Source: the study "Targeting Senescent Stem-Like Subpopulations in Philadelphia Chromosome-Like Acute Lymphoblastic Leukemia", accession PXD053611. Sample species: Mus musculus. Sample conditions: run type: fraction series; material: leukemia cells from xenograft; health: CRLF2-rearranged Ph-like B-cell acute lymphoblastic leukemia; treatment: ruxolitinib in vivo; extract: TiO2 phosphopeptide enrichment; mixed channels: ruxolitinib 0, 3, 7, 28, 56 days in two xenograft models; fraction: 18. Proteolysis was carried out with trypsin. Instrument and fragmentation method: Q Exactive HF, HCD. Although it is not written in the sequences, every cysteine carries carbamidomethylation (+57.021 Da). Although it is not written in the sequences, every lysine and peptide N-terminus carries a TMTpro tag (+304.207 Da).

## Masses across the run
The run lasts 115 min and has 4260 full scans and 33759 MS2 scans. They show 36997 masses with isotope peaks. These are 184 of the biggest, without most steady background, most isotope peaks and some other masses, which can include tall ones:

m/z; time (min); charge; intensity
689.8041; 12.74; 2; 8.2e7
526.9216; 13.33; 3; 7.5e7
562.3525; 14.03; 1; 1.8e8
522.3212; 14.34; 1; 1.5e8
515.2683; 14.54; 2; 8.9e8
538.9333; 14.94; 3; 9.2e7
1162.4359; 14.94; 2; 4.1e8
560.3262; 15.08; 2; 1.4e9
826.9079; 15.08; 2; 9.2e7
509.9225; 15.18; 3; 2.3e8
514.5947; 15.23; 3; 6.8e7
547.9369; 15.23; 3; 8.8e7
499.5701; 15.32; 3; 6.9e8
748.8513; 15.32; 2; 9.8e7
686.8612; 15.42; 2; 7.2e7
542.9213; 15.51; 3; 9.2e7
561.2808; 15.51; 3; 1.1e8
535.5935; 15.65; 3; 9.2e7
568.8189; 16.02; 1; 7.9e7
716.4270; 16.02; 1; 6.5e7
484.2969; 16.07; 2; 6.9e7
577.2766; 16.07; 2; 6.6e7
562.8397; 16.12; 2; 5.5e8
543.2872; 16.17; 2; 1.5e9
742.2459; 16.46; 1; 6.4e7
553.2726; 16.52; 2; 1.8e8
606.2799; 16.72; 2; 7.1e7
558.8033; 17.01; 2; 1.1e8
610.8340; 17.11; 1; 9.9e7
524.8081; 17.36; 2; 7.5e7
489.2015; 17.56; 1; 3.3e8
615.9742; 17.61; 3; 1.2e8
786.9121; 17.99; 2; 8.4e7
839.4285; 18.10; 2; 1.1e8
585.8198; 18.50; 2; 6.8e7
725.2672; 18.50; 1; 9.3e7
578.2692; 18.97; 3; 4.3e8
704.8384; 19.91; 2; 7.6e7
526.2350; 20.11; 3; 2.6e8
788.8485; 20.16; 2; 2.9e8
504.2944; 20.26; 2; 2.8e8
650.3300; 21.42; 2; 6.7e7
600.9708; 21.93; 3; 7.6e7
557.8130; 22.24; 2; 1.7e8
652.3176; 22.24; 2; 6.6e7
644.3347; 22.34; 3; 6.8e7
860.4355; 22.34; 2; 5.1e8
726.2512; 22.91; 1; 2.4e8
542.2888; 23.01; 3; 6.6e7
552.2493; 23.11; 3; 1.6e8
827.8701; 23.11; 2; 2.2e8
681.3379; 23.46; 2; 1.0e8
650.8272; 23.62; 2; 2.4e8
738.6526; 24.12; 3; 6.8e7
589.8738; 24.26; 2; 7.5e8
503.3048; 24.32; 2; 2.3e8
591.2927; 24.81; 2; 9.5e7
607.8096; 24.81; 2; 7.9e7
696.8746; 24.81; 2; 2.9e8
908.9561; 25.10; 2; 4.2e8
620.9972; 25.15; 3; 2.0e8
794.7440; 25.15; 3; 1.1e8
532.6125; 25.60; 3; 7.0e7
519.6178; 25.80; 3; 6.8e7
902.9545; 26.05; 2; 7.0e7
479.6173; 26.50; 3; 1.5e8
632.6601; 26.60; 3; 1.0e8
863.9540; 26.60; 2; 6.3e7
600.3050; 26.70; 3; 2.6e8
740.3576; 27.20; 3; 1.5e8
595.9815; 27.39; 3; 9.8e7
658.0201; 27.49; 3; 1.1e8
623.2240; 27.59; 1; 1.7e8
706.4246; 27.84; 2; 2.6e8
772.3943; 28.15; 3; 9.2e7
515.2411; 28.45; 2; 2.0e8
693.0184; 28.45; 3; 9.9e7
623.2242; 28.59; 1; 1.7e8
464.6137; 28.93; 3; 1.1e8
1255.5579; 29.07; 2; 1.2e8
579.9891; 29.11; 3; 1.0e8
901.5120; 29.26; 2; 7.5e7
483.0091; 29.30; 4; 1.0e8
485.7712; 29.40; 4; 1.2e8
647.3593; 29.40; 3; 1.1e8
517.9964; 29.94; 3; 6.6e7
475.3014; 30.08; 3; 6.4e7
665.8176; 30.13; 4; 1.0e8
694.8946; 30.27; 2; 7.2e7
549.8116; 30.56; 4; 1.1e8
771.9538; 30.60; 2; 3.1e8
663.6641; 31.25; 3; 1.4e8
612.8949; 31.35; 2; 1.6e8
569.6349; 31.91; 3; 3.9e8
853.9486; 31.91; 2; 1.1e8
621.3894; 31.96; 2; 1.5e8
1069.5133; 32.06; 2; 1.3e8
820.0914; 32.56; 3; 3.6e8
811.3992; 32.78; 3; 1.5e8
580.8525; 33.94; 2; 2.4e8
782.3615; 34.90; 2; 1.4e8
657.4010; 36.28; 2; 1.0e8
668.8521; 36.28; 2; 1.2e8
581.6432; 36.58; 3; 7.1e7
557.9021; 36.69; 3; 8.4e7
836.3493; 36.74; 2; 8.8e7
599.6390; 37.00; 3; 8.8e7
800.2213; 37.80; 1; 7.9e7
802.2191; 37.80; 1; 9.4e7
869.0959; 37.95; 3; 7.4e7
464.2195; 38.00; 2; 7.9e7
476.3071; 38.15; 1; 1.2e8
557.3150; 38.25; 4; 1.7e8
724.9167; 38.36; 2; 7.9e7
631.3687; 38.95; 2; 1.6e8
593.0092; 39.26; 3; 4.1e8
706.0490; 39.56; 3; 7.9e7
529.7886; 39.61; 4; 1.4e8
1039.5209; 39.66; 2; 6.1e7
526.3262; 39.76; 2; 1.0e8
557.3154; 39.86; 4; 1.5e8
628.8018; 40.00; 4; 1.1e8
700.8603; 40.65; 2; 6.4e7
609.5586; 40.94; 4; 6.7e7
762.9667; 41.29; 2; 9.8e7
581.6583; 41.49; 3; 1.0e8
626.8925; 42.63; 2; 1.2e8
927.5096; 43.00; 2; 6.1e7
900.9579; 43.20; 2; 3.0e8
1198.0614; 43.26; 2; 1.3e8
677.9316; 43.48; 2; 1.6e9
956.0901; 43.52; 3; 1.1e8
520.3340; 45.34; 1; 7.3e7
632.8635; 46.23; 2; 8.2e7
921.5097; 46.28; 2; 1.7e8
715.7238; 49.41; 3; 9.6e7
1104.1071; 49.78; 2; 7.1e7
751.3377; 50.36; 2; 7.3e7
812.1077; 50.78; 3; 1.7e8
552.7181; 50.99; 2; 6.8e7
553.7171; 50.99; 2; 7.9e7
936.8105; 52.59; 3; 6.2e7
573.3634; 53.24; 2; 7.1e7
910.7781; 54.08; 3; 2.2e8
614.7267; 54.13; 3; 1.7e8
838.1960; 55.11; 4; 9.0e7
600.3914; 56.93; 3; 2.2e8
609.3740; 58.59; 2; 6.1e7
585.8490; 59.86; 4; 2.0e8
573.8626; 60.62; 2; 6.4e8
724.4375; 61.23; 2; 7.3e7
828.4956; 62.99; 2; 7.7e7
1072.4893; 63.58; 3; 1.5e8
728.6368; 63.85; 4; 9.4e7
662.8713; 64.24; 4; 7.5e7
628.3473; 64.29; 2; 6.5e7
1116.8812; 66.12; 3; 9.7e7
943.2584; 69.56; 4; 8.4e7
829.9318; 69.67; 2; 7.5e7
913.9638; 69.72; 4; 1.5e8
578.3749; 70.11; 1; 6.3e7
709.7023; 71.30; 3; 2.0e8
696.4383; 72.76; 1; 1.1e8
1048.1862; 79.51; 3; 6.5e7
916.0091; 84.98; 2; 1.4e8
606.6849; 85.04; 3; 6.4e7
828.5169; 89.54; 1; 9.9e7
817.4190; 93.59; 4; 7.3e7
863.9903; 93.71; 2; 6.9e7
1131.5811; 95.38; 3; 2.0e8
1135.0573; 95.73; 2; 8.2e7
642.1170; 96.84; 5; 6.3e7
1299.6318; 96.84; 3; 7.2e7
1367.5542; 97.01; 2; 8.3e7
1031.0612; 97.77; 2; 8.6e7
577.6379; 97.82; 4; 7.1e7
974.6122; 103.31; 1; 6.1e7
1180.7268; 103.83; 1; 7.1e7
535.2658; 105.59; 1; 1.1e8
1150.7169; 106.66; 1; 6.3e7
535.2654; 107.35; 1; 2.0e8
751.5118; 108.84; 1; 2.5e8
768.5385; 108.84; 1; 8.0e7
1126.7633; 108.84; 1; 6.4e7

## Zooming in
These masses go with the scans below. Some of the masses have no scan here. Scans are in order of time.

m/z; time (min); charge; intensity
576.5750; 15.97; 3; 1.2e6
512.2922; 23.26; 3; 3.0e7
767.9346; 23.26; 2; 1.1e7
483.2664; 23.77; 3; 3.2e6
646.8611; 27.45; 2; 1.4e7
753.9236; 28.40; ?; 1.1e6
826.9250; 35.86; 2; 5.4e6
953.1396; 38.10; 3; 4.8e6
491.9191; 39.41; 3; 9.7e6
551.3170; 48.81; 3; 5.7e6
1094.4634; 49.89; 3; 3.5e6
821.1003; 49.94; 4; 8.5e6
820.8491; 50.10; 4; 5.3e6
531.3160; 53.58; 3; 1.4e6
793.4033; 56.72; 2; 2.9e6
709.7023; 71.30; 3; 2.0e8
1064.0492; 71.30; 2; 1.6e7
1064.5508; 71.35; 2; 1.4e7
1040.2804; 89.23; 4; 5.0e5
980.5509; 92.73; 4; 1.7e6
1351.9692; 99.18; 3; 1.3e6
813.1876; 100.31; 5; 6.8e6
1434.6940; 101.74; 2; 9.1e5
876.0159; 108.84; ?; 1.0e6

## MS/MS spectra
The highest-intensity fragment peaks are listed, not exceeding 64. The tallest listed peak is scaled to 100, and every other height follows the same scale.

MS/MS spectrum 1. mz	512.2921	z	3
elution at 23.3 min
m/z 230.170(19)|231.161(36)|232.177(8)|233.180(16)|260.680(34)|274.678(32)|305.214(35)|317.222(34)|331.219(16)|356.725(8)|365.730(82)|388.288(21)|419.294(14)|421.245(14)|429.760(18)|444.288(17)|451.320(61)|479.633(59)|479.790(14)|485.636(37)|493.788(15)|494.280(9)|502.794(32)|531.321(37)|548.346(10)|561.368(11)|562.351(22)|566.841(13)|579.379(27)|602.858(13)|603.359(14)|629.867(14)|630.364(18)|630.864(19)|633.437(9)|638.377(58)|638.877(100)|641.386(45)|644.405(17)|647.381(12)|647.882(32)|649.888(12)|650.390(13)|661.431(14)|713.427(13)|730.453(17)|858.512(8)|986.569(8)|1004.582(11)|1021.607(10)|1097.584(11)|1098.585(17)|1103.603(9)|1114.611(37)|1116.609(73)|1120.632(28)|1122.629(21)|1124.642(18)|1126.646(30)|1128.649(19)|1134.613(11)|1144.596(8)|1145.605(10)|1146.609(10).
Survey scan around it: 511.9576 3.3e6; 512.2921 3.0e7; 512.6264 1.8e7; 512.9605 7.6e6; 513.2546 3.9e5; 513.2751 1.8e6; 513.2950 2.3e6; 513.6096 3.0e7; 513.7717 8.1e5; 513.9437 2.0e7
Potential peptides:
1) RSIS[Phospho]QQK, probability 0.99
Fragment ions:
231.16  b1++
274.68  b2++
305.21  whole tag
331.22  b3++
365.73  b4-H3PO4++
429.76  b5-H3PO4++
451.32  y1+
479.63  prec-H3PO4+++
493.79  b6-H3PO4++
531.32  b2-NH3+
548.35  b2+
561.37  y2-H2O+
562.35  y2-NH3+
579.38  y2+
633.44  a3+
644.41  b3-NH3+
661.43  b3+
730.45  b4-H3PO4+
858.51  b5-H3PO4+
986.57  b6-H3PO4+

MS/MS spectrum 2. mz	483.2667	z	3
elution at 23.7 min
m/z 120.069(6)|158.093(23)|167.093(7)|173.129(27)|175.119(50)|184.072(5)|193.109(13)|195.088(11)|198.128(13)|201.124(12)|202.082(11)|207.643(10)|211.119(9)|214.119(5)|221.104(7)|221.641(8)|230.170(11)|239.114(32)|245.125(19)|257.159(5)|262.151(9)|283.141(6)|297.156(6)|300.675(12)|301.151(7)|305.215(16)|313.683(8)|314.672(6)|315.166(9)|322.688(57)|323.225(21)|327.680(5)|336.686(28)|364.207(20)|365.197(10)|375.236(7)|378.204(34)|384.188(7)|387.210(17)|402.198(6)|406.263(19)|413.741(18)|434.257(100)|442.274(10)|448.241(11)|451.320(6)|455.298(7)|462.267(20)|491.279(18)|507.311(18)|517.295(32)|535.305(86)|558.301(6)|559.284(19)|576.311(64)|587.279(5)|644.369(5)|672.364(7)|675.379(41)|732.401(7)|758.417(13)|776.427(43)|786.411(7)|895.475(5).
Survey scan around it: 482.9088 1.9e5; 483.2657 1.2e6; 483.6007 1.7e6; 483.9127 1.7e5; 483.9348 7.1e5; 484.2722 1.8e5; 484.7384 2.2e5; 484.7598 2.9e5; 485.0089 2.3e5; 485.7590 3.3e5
Potential peptides:
1) ETHTVNSLSR, probability 0.99
Fragment ions:
158.09  y1-NH3+
173.13  internal-TV-CO
175.12  y1+
184.07  internal-NS-H2O
201.12  internal-TV
202.08  internal-NS
211.12  internal-TH-CO
214.12  internal-VN
221.10  internal-TH-H2O
239.11  internal-TH
245.13  y2-NH3+
262.15  y2+
283.14  internal-VNS-H2O
297.16  internal-TVN-H2O
301.15  internal-VNS
305.22  whole tag
315.17  internal-TVN
327.68  b3-H2O++
336.69  b3++
375.24  y3+
378.20  b4-H2O++
387.21  b4++
402.20  internal-TVNS
406.26  a1+
434.26  b1+
448.24  y8-H2O++
462.27  y4+
507.31  a2+
517.30  b2-H2O+
535.31  b2+
558.30  y5-H2O+
559.28  y5-NH3+
576.31  y5+
644.37  a3+
672.36  b3+
675.38  y6+
758.42  y7-H2O+
776.43  y7+
895.48  y8-H2O+

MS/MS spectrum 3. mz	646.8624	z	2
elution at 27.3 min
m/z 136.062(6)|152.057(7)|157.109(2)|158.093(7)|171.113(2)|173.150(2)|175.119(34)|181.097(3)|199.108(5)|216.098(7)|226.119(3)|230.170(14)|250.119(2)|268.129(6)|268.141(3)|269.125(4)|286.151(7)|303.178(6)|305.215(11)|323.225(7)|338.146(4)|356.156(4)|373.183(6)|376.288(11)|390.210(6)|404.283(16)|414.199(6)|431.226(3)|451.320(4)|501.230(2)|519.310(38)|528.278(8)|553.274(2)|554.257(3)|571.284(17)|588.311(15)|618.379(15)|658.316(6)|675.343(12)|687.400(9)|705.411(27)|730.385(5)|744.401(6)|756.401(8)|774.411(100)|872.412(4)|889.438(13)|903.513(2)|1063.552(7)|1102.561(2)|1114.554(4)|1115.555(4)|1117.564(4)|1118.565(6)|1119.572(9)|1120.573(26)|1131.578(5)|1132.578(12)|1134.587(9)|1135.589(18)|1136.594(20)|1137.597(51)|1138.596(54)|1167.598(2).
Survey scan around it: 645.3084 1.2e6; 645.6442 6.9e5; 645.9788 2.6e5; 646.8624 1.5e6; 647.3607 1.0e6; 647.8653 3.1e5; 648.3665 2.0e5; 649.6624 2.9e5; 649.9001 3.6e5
Potential peptides:
1) VDVSPTSQR, probability 0.95
Fragment ions:
157.11  y1-H2O+
158.09  y1-NH3+
171.11  internal-PT-CO
175.12  y1+
181.10  internal-PT-H2O
199.11  internal-PT
216.10  internal-SQ
286.15  y2-NH3+
303.18  y2+
305.22  whole tag
373.18  y3-NH3+
376.29  a1+
390.21  y3+
404.28  b1+
414.20  internal-PTSQ
519.31  b2+
571.28  y5-NH3+
588.31  y5+
618.38  b3+
658.32  y6-NH3+
675.34  y6+
687.40  b4-H2O+
705.41  b4+
756.40  y7-H2O+
774.41  y7+
872.41  y8-NH3+
889.44  y8+
903.51  b6+

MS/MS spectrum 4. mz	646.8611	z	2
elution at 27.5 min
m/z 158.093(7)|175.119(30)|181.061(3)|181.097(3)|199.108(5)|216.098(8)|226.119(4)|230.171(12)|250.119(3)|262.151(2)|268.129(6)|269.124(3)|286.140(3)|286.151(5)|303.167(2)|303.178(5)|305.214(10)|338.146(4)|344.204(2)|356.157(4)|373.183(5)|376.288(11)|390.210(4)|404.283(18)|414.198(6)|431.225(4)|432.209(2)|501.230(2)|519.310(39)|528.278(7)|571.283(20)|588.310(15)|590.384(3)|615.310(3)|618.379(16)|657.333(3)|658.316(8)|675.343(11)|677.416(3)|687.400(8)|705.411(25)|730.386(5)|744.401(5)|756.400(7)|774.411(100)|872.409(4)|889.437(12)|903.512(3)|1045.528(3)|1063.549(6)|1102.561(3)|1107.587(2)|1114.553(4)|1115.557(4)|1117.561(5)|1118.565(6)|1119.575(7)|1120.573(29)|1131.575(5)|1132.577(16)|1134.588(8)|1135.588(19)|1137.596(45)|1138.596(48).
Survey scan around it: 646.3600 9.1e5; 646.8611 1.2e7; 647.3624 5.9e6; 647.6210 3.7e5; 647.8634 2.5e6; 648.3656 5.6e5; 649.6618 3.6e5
The same precursor as scan 3 and at about the same time. The peaks in common include that scan's b6+, y1+, y2+, y3+, y5+, y6+, y7+ and y8+.
Potential peptides:
1) VDVSPTSQR, probability 0.95
Fragment ions:
158.09  y1-NH3+
175.12  y1+
181.10  internal-PT-H2O
199.11  internal-PT
216.10  internal-SQ
268.13  internal-SPT-H2O
286.14  internal-SPT
286.15  y2-NH3+
303.18  y2+
305.21  whole tag
373.18  y3-NH3+
376.29  a1+
390.21  y3+
404.28  b1+
414.20  internal-PTSQ
519.31  b2+
571.28  y5-NH3+
588.31  y5+
590.38  a3+
618.38  b3+
657.33  y6-H2O+
658.32  y6-NH3+
675.34  y6+
677.42  a4+
687.40  b4-H2O+
705.41  b4+
756.40  y7-H2O+
774.41  y7+
872.41  y8-NH3+
889.44  y8+
903.51  b6+

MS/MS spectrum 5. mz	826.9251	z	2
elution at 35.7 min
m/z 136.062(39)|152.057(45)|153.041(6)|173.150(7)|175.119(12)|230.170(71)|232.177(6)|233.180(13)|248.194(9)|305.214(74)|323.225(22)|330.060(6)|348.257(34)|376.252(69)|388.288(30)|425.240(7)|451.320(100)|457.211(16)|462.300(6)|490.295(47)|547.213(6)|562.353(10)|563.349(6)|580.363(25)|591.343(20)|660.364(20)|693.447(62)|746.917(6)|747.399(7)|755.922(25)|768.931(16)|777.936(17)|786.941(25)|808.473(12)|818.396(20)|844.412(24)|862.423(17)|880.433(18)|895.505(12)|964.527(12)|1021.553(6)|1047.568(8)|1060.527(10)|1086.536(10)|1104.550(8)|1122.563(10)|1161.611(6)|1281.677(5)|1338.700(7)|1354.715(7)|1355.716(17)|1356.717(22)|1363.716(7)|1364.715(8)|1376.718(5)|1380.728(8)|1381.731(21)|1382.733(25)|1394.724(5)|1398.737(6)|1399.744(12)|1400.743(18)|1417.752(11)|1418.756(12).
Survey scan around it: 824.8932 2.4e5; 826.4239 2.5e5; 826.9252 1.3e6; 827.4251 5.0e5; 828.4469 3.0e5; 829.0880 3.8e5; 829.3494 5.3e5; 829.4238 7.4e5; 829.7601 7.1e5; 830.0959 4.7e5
Potential peptides:
1) ANTS[Phospho]SDLEK, probability 0.95
Fragment ions:
305.21  whole tag
348.26  a1+
376.25  b1+
451.32  y1+
462.30  a2+
490.30  b2+
562.35  y2-H2O+
563.35  a3+
580.36  y2+
591.34  b3+
660.36  b4-H3PO4+
693.45  y3+
747.40  b5-H3PO4+
777.94  prec-H3PO4++
808.47  y4+
862.42  b6-H3PO4+
895.51  y5+
964.53  y6-H3PO4+
1104.55  b8-H3PO4+

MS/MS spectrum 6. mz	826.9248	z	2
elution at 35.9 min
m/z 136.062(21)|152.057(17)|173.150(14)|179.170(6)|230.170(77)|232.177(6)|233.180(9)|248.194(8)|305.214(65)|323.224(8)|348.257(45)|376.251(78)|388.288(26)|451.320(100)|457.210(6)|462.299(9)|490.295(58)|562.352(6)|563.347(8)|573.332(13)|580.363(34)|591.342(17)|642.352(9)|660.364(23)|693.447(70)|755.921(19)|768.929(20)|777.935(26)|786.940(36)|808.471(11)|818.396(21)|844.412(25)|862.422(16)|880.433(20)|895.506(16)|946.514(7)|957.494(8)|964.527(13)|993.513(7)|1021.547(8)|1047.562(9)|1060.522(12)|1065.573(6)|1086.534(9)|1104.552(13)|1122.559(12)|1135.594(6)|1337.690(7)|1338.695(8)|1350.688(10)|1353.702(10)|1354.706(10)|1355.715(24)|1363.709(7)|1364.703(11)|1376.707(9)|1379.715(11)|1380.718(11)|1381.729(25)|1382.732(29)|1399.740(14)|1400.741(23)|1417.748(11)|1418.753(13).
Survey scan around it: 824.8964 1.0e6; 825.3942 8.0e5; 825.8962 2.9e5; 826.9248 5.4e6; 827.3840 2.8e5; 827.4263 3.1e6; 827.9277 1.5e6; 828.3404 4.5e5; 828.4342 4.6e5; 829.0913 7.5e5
Same precursor as scan 5 and at about the same time. The peaks in common include that scan's b1+, b2+, b3+, y1+, y2+, y3+, y4+ and y5+.
Potential peptides:
1) ANTS[Phospho]SDLEK, probability 0.95
Fragment ions:
305.21  whole tag
348.26  a1+
376.25  b1+
451.32  y1+
462.30  a2+
490.30  b2+
562.35  y2-H2O+
563.35  a3+
573.33  b3-H2O+
580.36  y2+
591.34  b3+
660.36  b4-H3PO4+
693.45  y3+
777.94  prec-H3PO4++
808.47  y4+
862.42  b6-H3PO4+
895.51  y5+
964.53  y6-H3PO4+
1065.57  y7-H3PO4+
1104.55  b8-H3PO4+

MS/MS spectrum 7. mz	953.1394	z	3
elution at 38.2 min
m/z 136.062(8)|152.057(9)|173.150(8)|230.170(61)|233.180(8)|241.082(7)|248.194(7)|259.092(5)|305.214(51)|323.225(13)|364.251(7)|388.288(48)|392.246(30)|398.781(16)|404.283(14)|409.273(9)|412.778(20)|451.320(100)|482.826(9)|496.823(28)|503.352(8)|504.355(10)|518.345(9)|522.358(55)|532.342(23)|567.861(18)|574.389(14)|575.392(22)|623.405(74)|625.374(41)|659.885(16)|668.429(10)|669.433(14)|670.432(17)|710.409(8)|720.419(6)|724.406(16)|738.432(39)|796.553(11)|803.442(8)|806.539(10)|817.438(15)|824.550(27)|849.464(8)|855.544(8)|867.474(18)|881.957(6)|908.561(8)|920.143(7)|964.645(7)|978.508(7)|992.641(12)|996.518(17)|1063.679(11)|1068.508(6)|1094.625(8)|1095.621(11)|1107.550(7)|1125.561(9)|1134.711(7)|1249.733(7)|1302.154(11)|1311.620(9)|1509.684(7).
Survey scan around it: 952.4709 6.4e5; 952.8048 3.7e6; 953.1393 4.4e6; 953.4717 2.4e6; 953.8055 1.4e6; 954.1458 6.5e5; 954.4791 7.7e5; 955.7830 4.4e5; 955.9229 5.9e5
Potential peptides: no reliable match

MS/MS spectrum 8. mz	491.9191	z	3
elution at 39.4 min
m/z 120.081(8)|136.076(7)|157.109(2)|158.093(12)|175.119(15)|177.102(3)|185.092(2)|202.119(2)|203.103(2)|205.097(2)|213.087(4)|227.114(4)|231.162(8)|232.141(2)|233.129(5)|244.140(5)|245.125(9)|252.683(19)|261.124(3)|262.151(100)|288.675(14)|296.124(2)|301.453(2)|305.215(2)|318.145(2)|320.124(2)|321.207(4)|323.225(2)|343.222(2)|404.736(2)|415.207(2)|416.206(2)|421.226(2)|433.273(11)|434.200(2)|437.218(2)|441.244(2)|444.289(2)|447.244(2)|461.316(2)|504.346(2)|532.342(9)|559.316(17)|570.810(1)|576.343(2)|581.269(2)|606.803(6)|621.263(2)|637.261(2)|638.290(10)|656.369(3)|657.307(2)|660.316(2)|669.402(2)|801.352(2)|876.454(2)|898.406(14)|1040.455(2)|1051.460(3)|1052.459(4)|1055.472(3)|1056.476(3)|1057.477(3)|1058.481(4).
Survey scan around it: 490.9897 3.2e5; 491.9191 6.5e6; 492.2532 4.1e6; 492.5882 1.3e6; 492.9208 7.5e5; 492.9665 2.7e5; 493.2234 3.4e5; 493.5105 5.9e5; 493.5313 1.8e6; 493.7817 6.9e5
Potential peptides:
1) RGGNFGFGDSR, probability 0.90
Fragment ions:
120.08  Imm-F
157.11  y1-H2O+
158.09  y1-NH3+
175.12  y1+
177.10  internal-FG-CO
205.10  internal-FG
231.16  b1++
244.14  y2-H2O+
245.13  y2-NH3+
262.15  y2+
305.22  whole tag
320.12  internal-FGD
434.20  y4+
461.32  b1+
581.27  y5+
606.80  b9++
621.26  y6-NH3+
638.29  y6+

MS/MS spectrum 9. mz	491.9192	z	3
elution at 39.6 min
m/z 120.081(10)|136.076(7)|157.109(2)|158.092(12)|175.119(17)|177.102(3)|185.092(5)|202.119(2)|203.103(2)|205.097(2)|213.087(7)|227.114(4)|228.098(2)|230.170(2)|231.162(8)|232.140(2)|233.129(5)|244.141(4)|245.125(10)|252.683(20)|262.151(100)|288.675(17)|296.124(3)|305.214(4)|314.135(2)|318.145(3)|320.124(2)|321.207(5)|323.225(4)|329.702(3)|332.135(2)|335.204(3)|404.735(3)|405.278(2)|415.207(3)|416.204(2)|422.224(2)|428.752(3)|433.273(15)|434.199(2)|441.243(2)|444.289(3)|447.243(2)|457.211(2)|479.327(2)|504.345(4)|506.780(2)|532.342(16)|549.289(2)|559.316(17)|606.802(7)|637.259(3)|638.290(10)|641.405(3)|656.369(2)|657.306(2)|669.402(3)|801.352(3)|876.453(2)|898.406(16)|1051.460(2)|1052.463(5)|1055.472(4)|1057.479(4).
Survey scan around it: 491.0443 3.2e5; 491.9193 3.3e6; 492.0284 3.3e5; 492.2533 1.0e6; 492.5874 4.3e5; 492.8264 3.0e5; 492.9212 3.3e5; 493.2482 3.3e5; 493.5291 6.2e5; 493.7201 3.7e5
Same precursor as scan 8 and at about the same time. Shared peaks include that scan's b1++, b9++, y1+, y2+, y4+ and y6+.
Potential peptides:
1) RGGNFGFGDSR, probability 0.90
Fragment ions:
120.08  Imm-F
157.11  y1-H2O+
158.09  y1-NH3+
175.12  y1+
177.10  internal-FG-CO
205.10  internal-FG
231.16  b1++
244.14  y2-H2O+
245.13  y2-NH3+
262.15  y2+
305.21  whole tag
320.12  internal-FGD
434.20  y4+
549.29  b8++
606.80  b9++
638.29  y6+

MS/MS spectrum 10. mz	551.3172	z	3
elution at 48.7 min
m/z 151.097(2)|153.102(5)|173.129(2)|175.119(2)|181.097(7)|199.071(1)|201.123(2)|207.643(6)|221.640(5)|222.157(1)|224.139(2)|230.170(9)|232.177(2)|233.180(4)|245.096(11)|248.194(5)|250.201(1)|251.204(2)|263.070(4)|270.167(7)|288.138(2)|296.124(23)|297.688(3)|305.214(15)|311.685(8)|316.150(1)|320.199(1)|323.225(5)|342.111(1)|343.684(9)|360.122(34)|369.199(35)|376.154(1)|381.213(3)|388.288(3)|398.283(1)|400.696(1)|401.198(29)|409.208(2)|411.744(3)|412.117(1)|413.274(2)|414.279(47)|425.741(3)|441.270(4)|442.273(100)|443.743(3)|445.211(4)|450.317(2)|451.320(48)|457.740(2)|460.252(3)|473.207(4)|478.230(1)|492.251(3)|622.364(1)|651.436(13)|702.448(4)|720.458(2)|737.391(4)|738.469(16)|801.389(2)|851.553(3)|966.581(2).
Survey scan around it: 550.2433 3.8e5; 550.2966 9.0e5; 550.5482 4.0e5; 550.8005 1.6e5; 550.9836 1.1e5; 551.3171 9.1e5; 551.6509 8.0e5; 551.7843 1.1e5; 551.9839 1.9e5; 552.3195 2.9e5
Potential peptides:
1) HPM[Oxidation]DLSTVK, probability 0.99
Fragment ions:
173.13  internal-LS-CO
201.12  internal-LS
221.64  b1++
245.10  internal-PM[Oxidation]
263.07  internal-M[Oxidation]D
270.17  b2++
305.21  whole tag
316.15  internal-DLS
343.68  b3++
360.12  internal-PM[Oxidation]D
376.15  internal-M[Oxidation]DL
401.20  b4++
414.28  a1+
442.27  b1+
451.32  y1+
457.74  b5++
473.21  internal-PM[Oxidation]DL
492.25  b6-H2O++
622.36  b3-CH4SO+
651.44  y3+
720.46  y4-H2O+
737.39  b4-CH4SO+
738.47  y4+
801.39  b4+
851.55  y5+
966.58  y6+

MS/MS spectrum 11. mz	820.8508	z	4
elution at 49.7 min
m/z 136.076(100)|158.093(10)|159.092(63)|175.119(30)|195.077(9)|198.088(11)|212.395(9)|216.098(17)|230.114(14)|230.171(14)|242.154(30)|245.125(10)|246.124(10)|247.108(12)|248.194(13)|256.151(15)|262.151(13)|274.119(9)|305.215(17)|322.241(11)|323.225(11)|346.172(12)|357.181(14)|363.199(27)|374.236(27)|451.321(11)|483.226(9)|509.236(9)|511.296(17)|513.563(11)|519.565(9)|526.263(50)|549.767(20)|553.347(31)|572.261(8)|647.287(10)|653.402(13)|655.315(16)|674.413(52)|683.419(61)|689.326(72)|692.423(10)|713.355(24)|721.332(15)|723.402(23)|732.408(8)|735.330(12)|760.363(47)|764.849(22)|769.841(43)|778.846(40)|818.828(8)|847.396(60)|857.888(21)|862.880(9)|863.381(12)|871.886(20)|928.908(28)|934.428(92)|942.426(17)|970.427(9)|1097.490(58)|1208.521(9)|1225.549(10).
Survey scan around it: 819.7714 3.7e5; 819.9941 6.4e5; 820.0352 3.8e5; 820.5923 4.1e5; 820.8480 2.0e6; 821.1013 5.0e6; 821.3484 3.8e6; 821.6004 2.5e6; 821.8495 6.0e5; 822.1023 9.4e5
Potential peptides:
1) S[Phospho]HSDNDRPNCSWNTQYSSAYYTSR, probability 0.98
Fragment ions:
136.08  Imm-Y
158.09  y1-NH3+
159.09  Imm-W
175.12  y1+
198.09  internal-NT-H2O
216.10  internal-NT
230.11  internal-TQ
245.13  y2-NH3+
246.12  internal-SW-CO
256.15  b2-H3PO4++
262.15  y2+
274.12  internal-SW
305.22  whole tag
346.17  y3-NH3+
357.18  b4-H3PO4++
363.20  y3+
509.24  y4-NH3+
511.30  b2-H3PO4+
526.26  y4+
549.77  b7-H3PO4++
647.29  b8++
655.32  b9-H3PO4++
689.33  y5+
713.36  b4-H3PO4+
735.33  b10-H3PO4++
760.36  y6+
778.85  b11-H3PO4++
818.83  b11-H2O++
847.40  y7+
871.89  b12-H3PO4++
928.91  b13-H3PO4++
934.43  y8+
942.43  b6-H3PO4+
1097.49  y9+
1208.52  y10-NH3+
1225.55  y10+

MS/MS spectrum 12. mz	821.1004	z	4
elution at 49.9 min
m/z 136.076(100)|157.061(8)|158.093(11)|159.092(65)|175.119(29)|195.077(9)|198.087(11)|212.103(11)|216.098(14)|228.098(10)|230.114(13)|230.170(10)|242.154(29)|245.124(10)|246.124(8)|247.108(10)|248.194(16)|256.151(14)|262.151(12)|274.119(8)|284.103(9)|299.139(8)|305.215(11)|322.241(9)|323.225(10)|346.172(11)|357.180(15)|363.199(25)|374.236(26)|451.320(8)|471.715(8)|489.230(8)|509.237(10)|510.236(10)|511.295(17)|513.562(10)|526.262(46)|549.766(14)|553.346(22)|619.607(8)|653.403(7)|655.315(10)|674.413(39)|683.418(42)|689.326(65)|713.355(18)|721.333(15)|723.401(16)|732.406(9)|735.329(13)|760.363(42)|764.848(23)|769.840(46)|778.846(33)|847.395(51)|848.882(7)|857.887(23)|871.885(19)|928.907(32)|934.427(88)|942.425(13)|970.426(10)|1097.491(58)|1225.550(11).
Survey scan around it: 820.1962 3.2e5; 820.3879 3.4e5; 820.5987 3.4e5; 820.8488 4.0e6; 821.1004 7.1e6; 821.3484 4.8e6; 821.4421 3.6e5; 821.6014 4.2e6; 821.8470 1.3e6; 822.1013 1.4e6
Potential peptides:
1) S[Phospho]HSDNDRPNCSWNTQYSSAYYTSR selected as M+1, probability 0.98
Fragment ions:
136.08  Imm-Y
158.09  y1-NH3+
159.09  Imm-W
175.12  y1+
198.09  internal-NT-H2O
212.10  internal-PN
216.10  internal-NT
230.11  internal-TQ
245.12  y2-NH3+
246.12  internal-SW-CO
256.15  b2-H3PO4++
262.15  y2+
274.12  internal-SW
305.22  whole tag
346.17  y3-NH3+
357.18  b4-H3PO4++
363.20  y3+
471.72  b6-H3PO4++
509.24  y4-NH3+
510.24  y4-NH3+ isotope
511.30  b2-H3PO4+
526.26  y4+
549.77  b7-H3PO4++
655.32  b9-H3PO4++
689.33  y5+
713.36  b4-H3PO4+
735.33  b10-H3PO4++
760.36  y6+
778.85  b11-H3PO4++
847.40  y7+
871.89  b12-H3PO4++
928.91  b13-H3PO4++
934.43  y8+
942.43  b6-H3PO4+
1097.49  y9+
1225.55  y10+

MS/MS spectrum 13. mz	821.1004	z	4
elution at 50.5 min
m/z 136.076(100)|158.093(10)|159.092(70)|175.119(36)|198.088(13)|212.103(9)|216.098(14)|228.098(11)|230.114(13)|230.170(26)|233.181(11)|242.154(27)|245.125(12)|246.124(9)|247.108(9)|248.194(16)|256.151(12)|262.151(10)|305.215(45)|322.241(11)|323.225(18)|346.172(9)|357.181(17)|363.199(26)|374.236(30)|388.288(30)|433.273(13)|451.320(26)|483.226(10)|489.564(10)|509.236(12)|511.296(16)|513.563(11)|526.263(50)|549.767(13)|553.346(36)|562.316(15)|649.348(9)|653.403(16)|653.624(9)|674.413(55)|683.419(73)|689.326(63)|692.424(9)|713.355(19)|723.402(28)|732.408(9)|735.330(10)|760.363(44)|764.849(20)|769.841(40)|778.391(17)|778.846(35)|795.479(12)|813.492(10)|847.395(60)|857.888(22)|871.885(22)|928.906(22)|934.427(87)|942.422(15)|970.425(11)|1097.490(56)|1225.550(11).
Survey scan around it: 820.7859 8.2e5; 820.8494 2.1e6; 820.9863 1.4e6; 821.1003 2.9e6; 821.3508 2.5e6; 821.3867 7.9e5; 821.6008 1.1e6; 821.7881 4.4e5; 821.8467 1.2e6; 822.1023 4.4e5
Potential peptides:
1) S[Phospho]HSDNDRPNCSWNTQYSSAYYTSR selected as M+1, probability 0.98
Fragment ions:
136.08  Imm-Y
158.09  y1-NH3+
159.09  Imm-W
175.12  y1+
198.09  internal-NT-H2O
212.10  internal-PN
216.10  internal-NT
230.11  internal-TQ
245.13  y2-NH3+
256.15  b2-H3PO4++
262.15  y2+
305.22  whole tag
346.17  y3-NH3+
357.18  b4-H3PO4++
363.20  y3+
509.24  y4-NH3+
511.30  b2-H3PO4+
526.26  y4+
549.77  b7-H3PO4++
689.33  y5+
713.36  b4-H3PO4+
735.33  b10-H3PO4++
760.36  y6+
778.85  b11-H3PO4++
847.40  y7+
871.89  b12-H3PO4++
928.91  b13-H3PO4++
934.43  y8+
942.42  b6-H3PO4+
1097.49  y9+
1225.55  y10+

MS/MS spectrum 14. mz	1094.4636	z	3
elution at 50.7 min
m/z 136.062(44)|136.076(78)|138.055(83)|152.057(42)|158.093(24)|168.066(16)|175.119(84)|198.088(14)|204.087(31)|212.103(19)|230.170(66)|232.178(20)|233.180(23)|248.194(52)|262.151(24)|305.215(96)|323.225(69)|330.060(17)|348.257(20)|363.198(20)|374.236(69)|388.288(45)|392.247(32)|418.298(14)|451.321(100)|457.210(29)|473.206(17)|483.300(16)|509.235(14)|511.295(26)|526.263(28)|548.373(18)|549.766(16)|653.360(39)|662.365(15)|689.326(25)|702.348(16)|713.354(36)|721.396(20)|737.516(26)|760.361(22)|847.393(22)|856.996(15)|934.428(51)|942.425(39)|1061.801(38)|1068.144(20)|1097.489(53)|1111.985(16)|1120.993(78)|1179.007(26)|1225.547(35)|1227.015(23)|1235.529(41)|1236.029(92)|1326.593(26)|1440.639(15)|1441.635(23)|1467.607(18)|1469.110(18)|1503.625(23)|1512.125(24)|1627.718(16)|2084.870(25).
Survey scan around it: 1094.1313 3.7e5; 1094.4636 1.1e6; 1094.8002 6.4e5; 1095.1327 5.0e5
Potential peptides:
1) SHS[Phospho]DNDRPNCSWNTQYSSAYYTSR selected as M+1, probability 0.75
2) S[Phospho]HSDNDRPNCSWNTQYSSAYYTSR selected as M+1, probability 0.20
The peaks do not settle the modification site.
Fragment ions, taking the likeliest candidate:
136.08  Imm-Y
158.09  y1-NH3+
175.12  y1+
262.15  y2+
305.22  whole tag
363.20  y3+
392.25  b1+
509.24  y4-NH3+
511.30  b2-H2O+
526.26  y4+
549.77  b7-H3PO4++
689.33  y5+
713.35  b4-H3PO4+
760.36  y6+
847.39  y7+
934.43  y8+
942.43  b6-H3PO4+
1097.49  y9+
1111.99  y18-H2O++
1120.99  y18++
1225.55  y10+
1227.02  y20-NH3++
1235.53  y20++
1236.03  y20++ isotope
1326.59  y11+
1440.64  y12+
1441.64  y12+ isotope
2084.87  y17+

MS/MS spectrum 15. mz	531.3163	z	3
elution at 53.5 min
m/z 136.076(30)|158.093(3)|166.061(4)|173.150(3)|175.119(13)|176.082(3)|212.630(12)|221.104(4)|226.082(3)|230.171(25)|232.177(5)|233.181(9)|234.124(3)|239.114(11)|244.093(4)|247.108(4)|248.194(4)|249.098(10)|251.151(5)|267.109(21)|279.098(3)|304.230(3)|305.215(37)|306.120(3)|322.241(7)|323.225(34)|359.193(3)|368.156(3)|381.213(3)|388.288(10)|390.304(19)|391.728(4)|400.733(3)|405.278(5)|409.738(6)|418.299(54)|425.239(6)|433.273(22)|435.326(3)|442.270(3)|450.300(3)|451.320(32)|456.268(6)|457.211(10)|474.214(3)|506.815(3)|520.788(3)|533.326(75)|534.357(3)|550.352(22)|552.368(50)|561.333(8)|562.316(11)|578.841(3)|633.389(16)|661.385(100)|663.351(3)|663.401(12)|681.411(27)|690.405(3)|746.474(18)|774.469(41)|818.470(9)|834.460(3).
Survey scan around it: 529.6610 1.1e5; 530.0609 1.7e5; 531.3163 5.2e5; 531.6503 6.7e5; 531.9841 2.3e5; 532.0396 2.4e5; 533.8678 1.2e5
Potential peptides:
1) LDQIHETK, probability 0.99
Fragment ions:
239.11  internal-HE-CO
244.09  internal-DQ
249.10  internal-HE-H2O
251.15  internal-IH
267.11  internal-HE
305.22  whole tag
368.16  internal-HET
390.30  a1+
400.73  y4-H2O++
409.74  y4++
418.30  b1+
451.32  y1+
456.27  b5++
520.79  b6++
533.33  b2+
534.36  y2-H2O+
552.37  y2+
633.39  a3+
661.39  b3+
663.40  y3-H2O+
681.41  y3+
746.47  a4+
774.47  b4+
818.47  y4+

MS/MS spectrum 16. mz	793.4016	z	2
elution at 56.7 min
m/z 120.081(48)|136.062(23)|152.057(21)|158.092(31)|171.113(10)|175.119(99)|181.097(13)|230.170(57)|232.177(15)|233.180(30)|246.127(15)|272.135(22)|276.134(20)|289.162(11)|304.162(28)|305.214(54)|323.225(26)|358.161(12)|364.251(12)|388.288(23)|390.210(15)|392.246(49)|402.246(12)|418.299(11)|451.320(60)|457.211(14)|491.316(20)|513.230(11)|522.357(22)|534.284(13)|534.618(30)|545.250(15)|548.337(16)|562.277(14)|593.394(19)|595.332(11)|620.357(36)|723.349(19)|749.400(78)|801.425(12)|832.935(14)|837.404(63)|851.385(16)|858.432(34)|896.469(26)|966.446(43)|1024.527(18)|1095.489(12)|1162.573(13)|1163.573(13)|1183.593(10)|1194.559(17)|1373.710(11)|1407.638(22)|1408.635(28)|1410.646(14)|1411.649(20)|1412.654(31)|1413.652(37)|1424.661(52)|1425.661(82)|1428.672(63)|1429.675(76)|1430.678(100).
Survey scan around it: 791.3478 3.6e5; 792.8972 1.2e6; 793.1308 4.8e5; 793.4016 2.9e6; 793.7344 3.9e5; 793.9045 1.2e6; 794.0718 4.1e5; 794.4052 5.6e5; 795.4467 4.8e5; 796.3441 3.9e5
Potential peptides:
1) SVEEFQCLNR, probability 0.99
Fragment ions:
120.08  Imm-F
158.09  y1-NH3+
175.12  y1+
272.14  y2-NH3+
289.16  y2+
305.21  whole tag
358.16  internal-VEE
364.25  a1+
392.25  b1+
402.25  y3+
491.32  b2+
545.25  y4-NH3+
562.28  y4+
620.36  b3+
749.40  b4+
837.40  y6+
896.47  b5+
966.45  y7+
1024.53  b6+
1095.49  y8+
1194.56  y9+

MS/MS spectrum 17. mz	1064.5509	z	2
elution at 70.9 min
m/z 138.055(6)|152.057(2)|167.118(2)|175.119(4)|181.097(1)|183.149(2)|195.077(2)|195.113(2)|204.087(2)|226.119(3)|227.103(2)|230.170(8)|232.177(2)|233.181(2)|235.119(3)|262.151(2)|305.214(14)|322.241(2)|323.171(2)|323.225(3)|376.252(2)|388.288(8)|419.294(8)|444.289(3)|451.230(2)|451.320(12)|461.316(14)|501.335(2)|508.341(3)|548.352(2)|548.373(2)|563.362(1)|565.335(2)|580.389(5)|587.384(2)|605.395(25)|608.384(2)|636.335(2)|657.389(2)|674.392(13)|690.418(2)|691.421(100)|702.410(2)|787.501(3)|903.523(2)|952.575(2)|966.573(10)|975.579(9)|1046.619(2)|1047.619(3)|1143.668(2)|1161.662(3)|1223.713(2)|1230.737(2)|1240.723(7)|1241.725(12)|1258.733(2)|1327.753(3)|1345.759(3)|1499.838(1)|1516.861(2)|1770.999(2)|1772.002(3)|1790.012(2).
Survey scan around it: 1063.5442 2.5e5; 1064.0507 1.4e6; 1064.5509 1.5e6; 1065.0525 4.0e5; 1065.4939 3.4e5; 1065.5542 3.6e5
Potential peptides:
1) RFT[Phospho]PPSTALS[Phospho]PGK selected as M+1, probability 0.65
Fragment ions:
167.12  internal-PP-CO
195.11  internal-PP
305.21  whole tag
451.32  y1+
461.32  b1+
508.34  y2+
580.39  a2+
587.38  y3-H2O+
605.40  y3+
608.38  b2+
691.42  b3-H3PO4+
787.50  y5-H3PO4+
1046.62  y8-H3PO4+
1047.62  y8-H3PO4+ isotope
1143.67  y9-H3PO4+
1240.72  y10-H3PO4+
1241.73  y10-H3PO4+ isotope

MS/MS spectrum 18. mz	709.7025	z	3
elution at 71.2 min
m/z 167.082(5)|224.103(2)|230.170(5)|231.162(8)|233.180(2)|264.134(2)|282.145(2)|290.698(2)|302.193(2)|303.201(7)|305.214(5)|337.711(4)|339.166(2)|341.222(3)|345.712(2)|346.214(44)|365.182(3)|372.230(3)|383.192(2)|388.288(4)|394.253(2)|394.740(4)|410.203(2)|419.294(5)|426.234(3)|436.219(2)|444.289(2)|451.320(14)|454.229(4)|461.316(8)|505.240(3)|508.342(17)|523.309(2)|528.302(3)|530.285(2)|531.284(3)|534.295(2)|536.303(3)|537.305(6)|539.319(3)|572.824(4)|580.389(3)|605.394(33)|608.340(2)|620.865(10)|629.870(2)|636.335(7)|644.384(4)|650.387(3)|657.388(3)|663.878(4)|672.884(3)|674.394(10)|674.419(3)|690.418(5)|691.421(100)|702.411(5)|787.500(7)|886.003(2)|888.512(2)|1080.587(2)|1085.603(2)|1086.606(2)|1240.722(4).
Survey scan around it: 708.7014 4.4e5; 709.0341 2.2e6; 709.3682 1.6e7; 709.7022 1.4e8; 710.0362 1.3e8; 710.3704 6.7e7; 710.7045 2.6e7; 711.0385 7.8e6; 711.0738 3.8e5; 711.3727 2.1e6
Potential peptides:
1) RFT[Phospho]PPSTALS[Phospho]PGK, probability 0.90
Fragment ions:
231.16  b1++
264.13  internal-PPS-H2O
282.15  internal-PPS
303.20  y3++
305.21  whole tag
337.71  y4-H3PO4++
346.21  b3-H3PO4++
383.19  internal-PPST
394.25  y5-H3PO4++
394.74  b4-H3PO4++
451.32  y1+
454.23  internal-PPSTA
461.32  b1+
508.34  y2+
537.31  b7-H3PO4++
572.82  b8-H3PO4++
580.39  a2+
605.39  y3+
620.87  y10-H3PO4++
674.42  y4-H3PO4+
691.42  b3-H3PO4+
787.50  y5-H3PO4+
1240.72  y10-H3PO4+

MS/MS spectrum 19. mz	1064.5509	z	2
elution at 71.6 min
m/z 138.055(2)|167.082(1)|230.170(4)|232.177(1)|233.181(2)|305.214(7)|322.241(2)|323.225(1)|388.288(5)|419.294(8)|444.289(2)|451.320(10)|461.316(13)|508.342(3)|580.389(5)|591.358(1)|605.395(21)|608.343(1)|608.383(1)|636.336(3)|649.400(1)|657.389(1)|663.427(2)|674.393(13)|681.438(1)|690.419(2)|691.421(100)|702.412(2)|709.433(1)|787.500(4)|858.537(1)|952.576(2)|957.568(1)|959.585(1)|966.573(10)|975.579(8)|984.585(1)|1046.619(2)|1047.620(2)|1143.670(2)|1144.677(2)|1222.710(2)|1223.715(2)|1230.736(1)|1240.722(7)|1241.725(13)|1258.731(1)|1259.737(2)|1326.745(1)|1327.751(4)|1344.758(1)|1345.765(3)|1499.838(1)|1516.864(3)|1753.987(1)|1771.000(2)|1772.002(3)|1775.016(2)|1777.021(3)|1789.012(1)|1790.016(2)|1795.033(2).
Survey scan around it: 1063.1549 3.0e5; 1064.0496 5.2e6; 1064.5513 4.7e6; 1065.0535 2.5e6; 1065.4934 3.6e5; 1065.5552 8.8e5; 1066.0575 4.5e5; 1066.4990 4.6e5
Potential peptides:
1) RFT[Phospho]PPSTALS[Phospho]PGK selected as M+1, probability 0.80
Fragment ions:
305.21  whole tag
451.32  y1+
461.32  b1+
508.34  y2+
580.39  a2+
591.36  b2-NH3+
605.40  y3+
608.38  b2+
691.42  b3-H3PO4+
787.50  y5-H3PO4+
858.54  y6-H3PO4+
959.59  y7-H3PO4+
1046.62  y8-H3PO4+
1047.62  y8-H3PO4+ isotope
1143.67  y9-H3PO4+
1144.68  y9-H3PO4+ isotope
1240.72  y10-H3PO4+
1241.73  y10-H3PO4+ isotope

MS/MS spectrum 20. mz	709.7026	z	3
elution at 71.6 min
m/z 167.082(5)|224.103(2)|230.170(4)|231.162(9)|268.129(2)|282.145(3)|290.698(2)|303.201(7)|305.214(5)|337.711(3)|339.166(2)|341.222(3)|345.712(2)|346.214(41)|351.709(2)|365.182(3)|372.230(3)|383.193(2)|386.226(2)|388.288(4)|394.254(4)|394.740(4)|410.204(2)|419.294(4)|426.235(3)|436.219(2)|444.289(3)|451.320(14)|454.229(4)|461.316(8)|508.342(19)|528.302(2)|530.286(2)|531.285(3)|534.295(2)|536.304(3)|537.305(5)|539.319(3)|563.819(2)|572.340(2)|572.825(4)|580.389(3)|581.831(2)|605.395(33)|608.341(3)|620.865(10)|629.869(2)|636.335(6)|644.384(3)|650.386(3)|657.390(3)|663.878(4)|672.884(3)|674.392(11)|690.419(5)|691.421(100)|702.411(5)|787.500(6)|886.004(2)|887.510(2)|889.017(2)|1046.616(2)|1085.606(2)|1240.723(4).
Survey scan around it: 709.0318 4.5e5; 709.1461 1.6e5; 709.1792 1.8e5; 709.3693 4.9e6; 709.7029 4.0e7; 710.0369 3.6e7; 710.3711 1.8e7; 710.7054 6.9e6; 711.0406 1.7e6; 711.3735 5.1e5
Same precursor as scan 18 and at about the same time. The peaks in common include scan 18's b1+, b1++, y1+, y2+, y3+ and y3++.
Potential peptides:
1) RFT[Phospho]PPSTALS[Phospho]PGK, probability 0.99
Fragment ions:
231.16  b1++
282.15  internal-PPS
303.20  y3++
305.21  whole tag
337.71  y4-H3PO4++
346.21  b3-H3PO4++
383.19  internal-PPST
394.25  y5-H3PO4++
394.74  b4-H3PO4++
451.32  y1+
454.23  internal-PPSTA
461.32  b1+
508.34  y2+
537.31  b7-H3PO4++
572.34  y9-H3PO4++
572.83  b8-H3PO4++
580.39  a2+
605.40  y3+
620.87  y10-H3PO4++
691.42  b3-H3PO4+
787.50  y5-H3PO4+
1046.62  y8-H3PO4+
1240.72  y10-H3PO4+

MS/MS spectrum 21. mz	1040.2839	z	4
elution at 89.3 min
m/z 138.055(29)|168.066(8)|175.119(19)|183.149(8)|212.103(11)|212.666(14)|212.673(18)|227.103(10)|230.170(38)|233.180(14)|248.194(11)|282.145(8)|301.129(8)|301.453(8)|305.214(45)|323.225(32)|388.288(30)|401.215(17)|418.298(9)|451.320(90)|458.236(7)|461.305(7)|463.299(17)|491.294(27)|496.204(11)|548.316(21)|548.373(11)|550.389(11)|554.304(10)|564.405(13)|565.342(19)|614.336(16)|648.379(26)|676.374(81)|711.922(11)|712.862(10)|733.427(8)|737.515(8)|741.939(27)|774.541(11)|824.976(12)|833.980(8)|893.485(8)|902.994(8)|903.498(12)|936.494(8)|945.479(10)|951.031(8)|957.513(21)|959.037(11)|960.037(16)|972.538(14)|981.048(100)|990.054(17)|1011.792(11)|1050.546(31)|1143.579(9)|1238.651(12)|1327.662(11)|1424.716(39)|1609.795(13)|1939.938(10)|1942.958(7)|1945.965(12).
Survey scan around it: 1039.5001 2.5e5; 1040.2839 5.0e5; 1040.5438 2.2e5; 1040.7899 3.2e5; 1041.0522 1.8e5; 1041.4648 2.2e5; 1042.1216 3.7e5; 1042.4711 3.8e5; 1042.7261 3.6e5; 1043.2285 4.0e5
Potential peptides:
1) WGQPPSPTPVPRPPDADPNTPS[Phospho]PKPLEGRPER, probability 0.70
2) WGQPPSPTPVPRPPDADPNT[Phospho]PSPKPLEGRPER, probability 0.20
The peaks do not settle the modification site.
Fragment ions, taking the likeliest candidate:
175.12  y1+
282.15  internal-PPS
305.21  whole tag
401.22  y3+
463.30  a1+
491.29  b1+
496.20  internal-PPDAD
548.32  b2+
614.34  y5+
648.38  a3+
676.37  b3+
733.43  y10-NH3++
741.94  y10++
824.98  y12-H3PO4++
957.51  b6+
981.05  y15-H3PO4++
1050.55  b17++

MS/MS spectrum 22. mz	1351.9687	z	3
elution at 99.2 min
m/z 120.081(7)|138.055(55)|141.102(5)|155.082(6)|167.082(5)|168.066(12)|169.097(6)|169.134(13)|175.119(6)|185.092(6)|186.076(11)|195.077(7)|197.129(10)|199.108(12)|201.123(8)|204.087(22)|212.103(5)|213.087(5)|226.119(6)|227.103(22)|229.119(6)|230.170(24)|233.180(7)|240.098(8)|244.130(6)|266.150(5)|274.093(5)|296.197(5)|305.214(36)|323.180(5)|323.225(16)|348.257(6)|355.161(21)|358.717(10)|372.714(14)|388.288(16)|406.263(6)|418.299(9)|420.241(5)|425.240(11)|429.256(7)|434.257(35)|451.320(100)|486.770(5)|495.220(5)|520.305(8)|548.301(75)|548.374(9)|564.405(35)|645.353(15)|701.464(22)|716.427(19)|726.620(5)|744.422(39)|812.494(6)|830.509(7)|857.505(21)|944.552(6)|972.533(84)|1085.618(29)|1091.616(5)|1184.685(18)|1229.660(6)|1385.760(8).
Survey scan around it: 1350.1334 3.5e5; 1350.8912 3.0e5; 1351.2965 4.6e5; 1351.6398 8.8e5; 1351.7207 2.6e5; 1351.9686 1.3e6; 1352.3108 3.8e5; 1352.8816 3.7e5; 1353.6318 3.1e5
Potential peptides:
1) ENPVLDIVSNPEQSAVEQGDS[Phospho]NSS[Phospho]FNEHLK selected as M+2, probability 0.20
2) ENPVLDIVSNPEQSAVEQGDSNS[Phospho]S[Phospho]FNEHLK selected as M+2, probability 0.20
3) ENPVLDIVSNPEQS[Phospho]AVEQGDS[Phospho]NSSFNEHLK selected as M+2, probability 0.15
4) ENPVLDIVSNPEQS[Phospho]AVEQGDSNSS[Phospho]FNEHLK selected as M+2, probability 0.10
The peaks do not settle the modification site.
Fragment ions, taking the likeliest candidate:
120.08  Imm-F
169.13  internal-PV-CO
197.13  internal-PV
199.11  internal-PE-CO
201.12  internal-LD-CO
212.10  internal-NP
227.10  internal-PE
229.12  internal-LD
305.21  whole tag
355.16  internal-PEQ
406.26  a1+
425.24  internal-PVLD
434.26  b1+
451.32  y1+
520.31  a2+
548.30  b2+
564.41  y2+
645.35  b3+
701.46  y3+
716.43  a4+
744.42  b4+
812.49  y4-H2O+
830.51  y4+
857.51  b5+
944.55  y5+
972.53  b6+
1085.62  b7+
1091.62  y6+
1184.69  b8+
1385.76  b10+

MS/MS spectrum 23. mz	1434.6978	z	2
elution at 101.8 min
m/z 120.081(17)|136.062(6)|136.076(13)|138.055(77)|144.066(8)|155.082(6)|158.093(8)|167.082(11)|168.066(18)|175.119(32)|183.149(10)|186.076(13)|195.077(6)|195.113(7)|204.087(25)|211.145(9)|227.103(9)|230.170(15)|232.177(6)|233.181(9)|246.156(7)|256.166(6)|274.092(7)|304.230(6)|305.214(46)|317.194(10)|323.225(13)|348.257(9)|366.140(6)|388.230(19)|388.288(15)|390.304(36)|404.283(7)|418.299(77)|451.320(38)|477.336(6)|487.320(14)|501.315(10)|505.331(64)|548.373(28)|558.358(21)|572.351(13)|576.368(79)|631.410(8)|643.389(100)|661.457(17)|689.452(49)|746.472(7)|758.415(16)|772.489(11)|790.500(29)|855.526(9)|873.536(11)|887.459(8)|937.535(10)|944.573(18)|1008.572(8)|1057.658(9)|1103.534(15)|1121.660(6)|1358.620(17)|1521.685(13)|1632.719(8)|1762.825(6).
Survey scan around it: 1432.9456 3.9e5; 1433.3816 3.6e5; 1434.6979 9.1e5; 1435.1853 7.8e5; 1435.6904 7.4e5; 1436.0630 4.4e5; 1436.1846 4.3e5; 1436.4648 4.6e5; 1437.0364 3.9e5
Potential peptides:
1) LSAITM[Oxidation]ALQYGS[Phospho]ESEEDAALAAAR, probability 0.85
Fragment ions:
136.08  Imm-Y
158.09  y1-NH3+
175.12  y1+
246.16  y2+
256.17  internal-AAL
305.21  whole tag
317.19  y3+
388.23  y4+
390.30  a1+
418.30  b1+
477.34  a2+
487.32  b2-H2O+
501.32  y5+
505.33  b2+
548.37  a3+
558.36  b3-H2O+
572.35  y6+
576.37  b3+
643.39  y7+
661.46  a4+
689.45  b4+
758.42  y8+
772.49  b5-H2O+
790.50  b5+
873.54  b6-CH4SO+
887.46  y9+
937.54  b6+
944.57  b7-CH4SO+
1008.57  b7+
1057.66  b8-CH4SO+
1103.53  y11+
1121.66  b8+
1358.62  y14-H3PO4+
1521.69  y15-H3PO4+
1762.83  y17-H3PO4+

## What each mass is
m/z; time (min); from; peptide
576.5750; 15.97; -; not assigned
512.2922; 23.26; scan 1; RSIS[Phospho]QQK
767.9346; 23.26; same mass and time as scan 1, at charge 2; RSIS[Phospho]QQK
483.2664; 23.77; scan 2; ETHTVNSLSR
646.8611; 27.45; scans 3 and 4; VDVSPTSQR
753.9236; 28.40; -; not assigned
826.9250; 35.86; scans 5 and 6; ANTS[Phospho]SDLEK
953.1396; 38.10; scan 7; not assigned
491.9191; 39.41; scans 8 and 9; RGGNFGFGDSR
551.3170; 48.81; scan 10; HPM[Oxidation]DLSTVK
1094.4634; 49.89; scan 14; SHS[Phospho]DNDRPNCSWNTQYSSAYYTSR selected as M+1 (site uncertain)
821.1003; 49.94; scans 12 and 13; S[Phospho]HSDNDRPNCSWNTQYSSAYYTSR selected as M+1
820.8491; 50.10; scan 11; S[Phospho]HSDNDRPNCSWNTQYSSAYYTSR
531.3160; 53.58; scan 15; LDQIHETK
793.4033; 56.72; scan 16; SVEEFQCLNR
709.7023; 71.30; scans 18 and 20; RFT[Phospho]PPSTALS[Phospho]PGK
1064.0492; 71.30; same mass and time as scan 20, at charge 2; RFT[Phospho]PPSTALS[Phospho]PGK
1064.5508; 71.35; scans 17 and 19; RFT[Phospho]PPSTALS[Phospho]PGK selected as M+1 (uncertain)
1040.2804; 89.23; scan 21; WGQPPSPTPVPRPPDADPNTPS[Phospho]PKPLEGRPER (site uncertain)
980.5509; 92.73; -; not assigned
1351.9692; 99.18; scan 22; ENPVLDIVSNPEQSAVEQGDS[Phospho]NSS[Phospho]FNEHLK selected as M+2 (only a guess)
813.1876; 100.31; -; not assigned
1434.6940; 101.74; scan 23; LSAITM[Oxidation]ALQYGS[Phospho]ESEEDAALAAAR
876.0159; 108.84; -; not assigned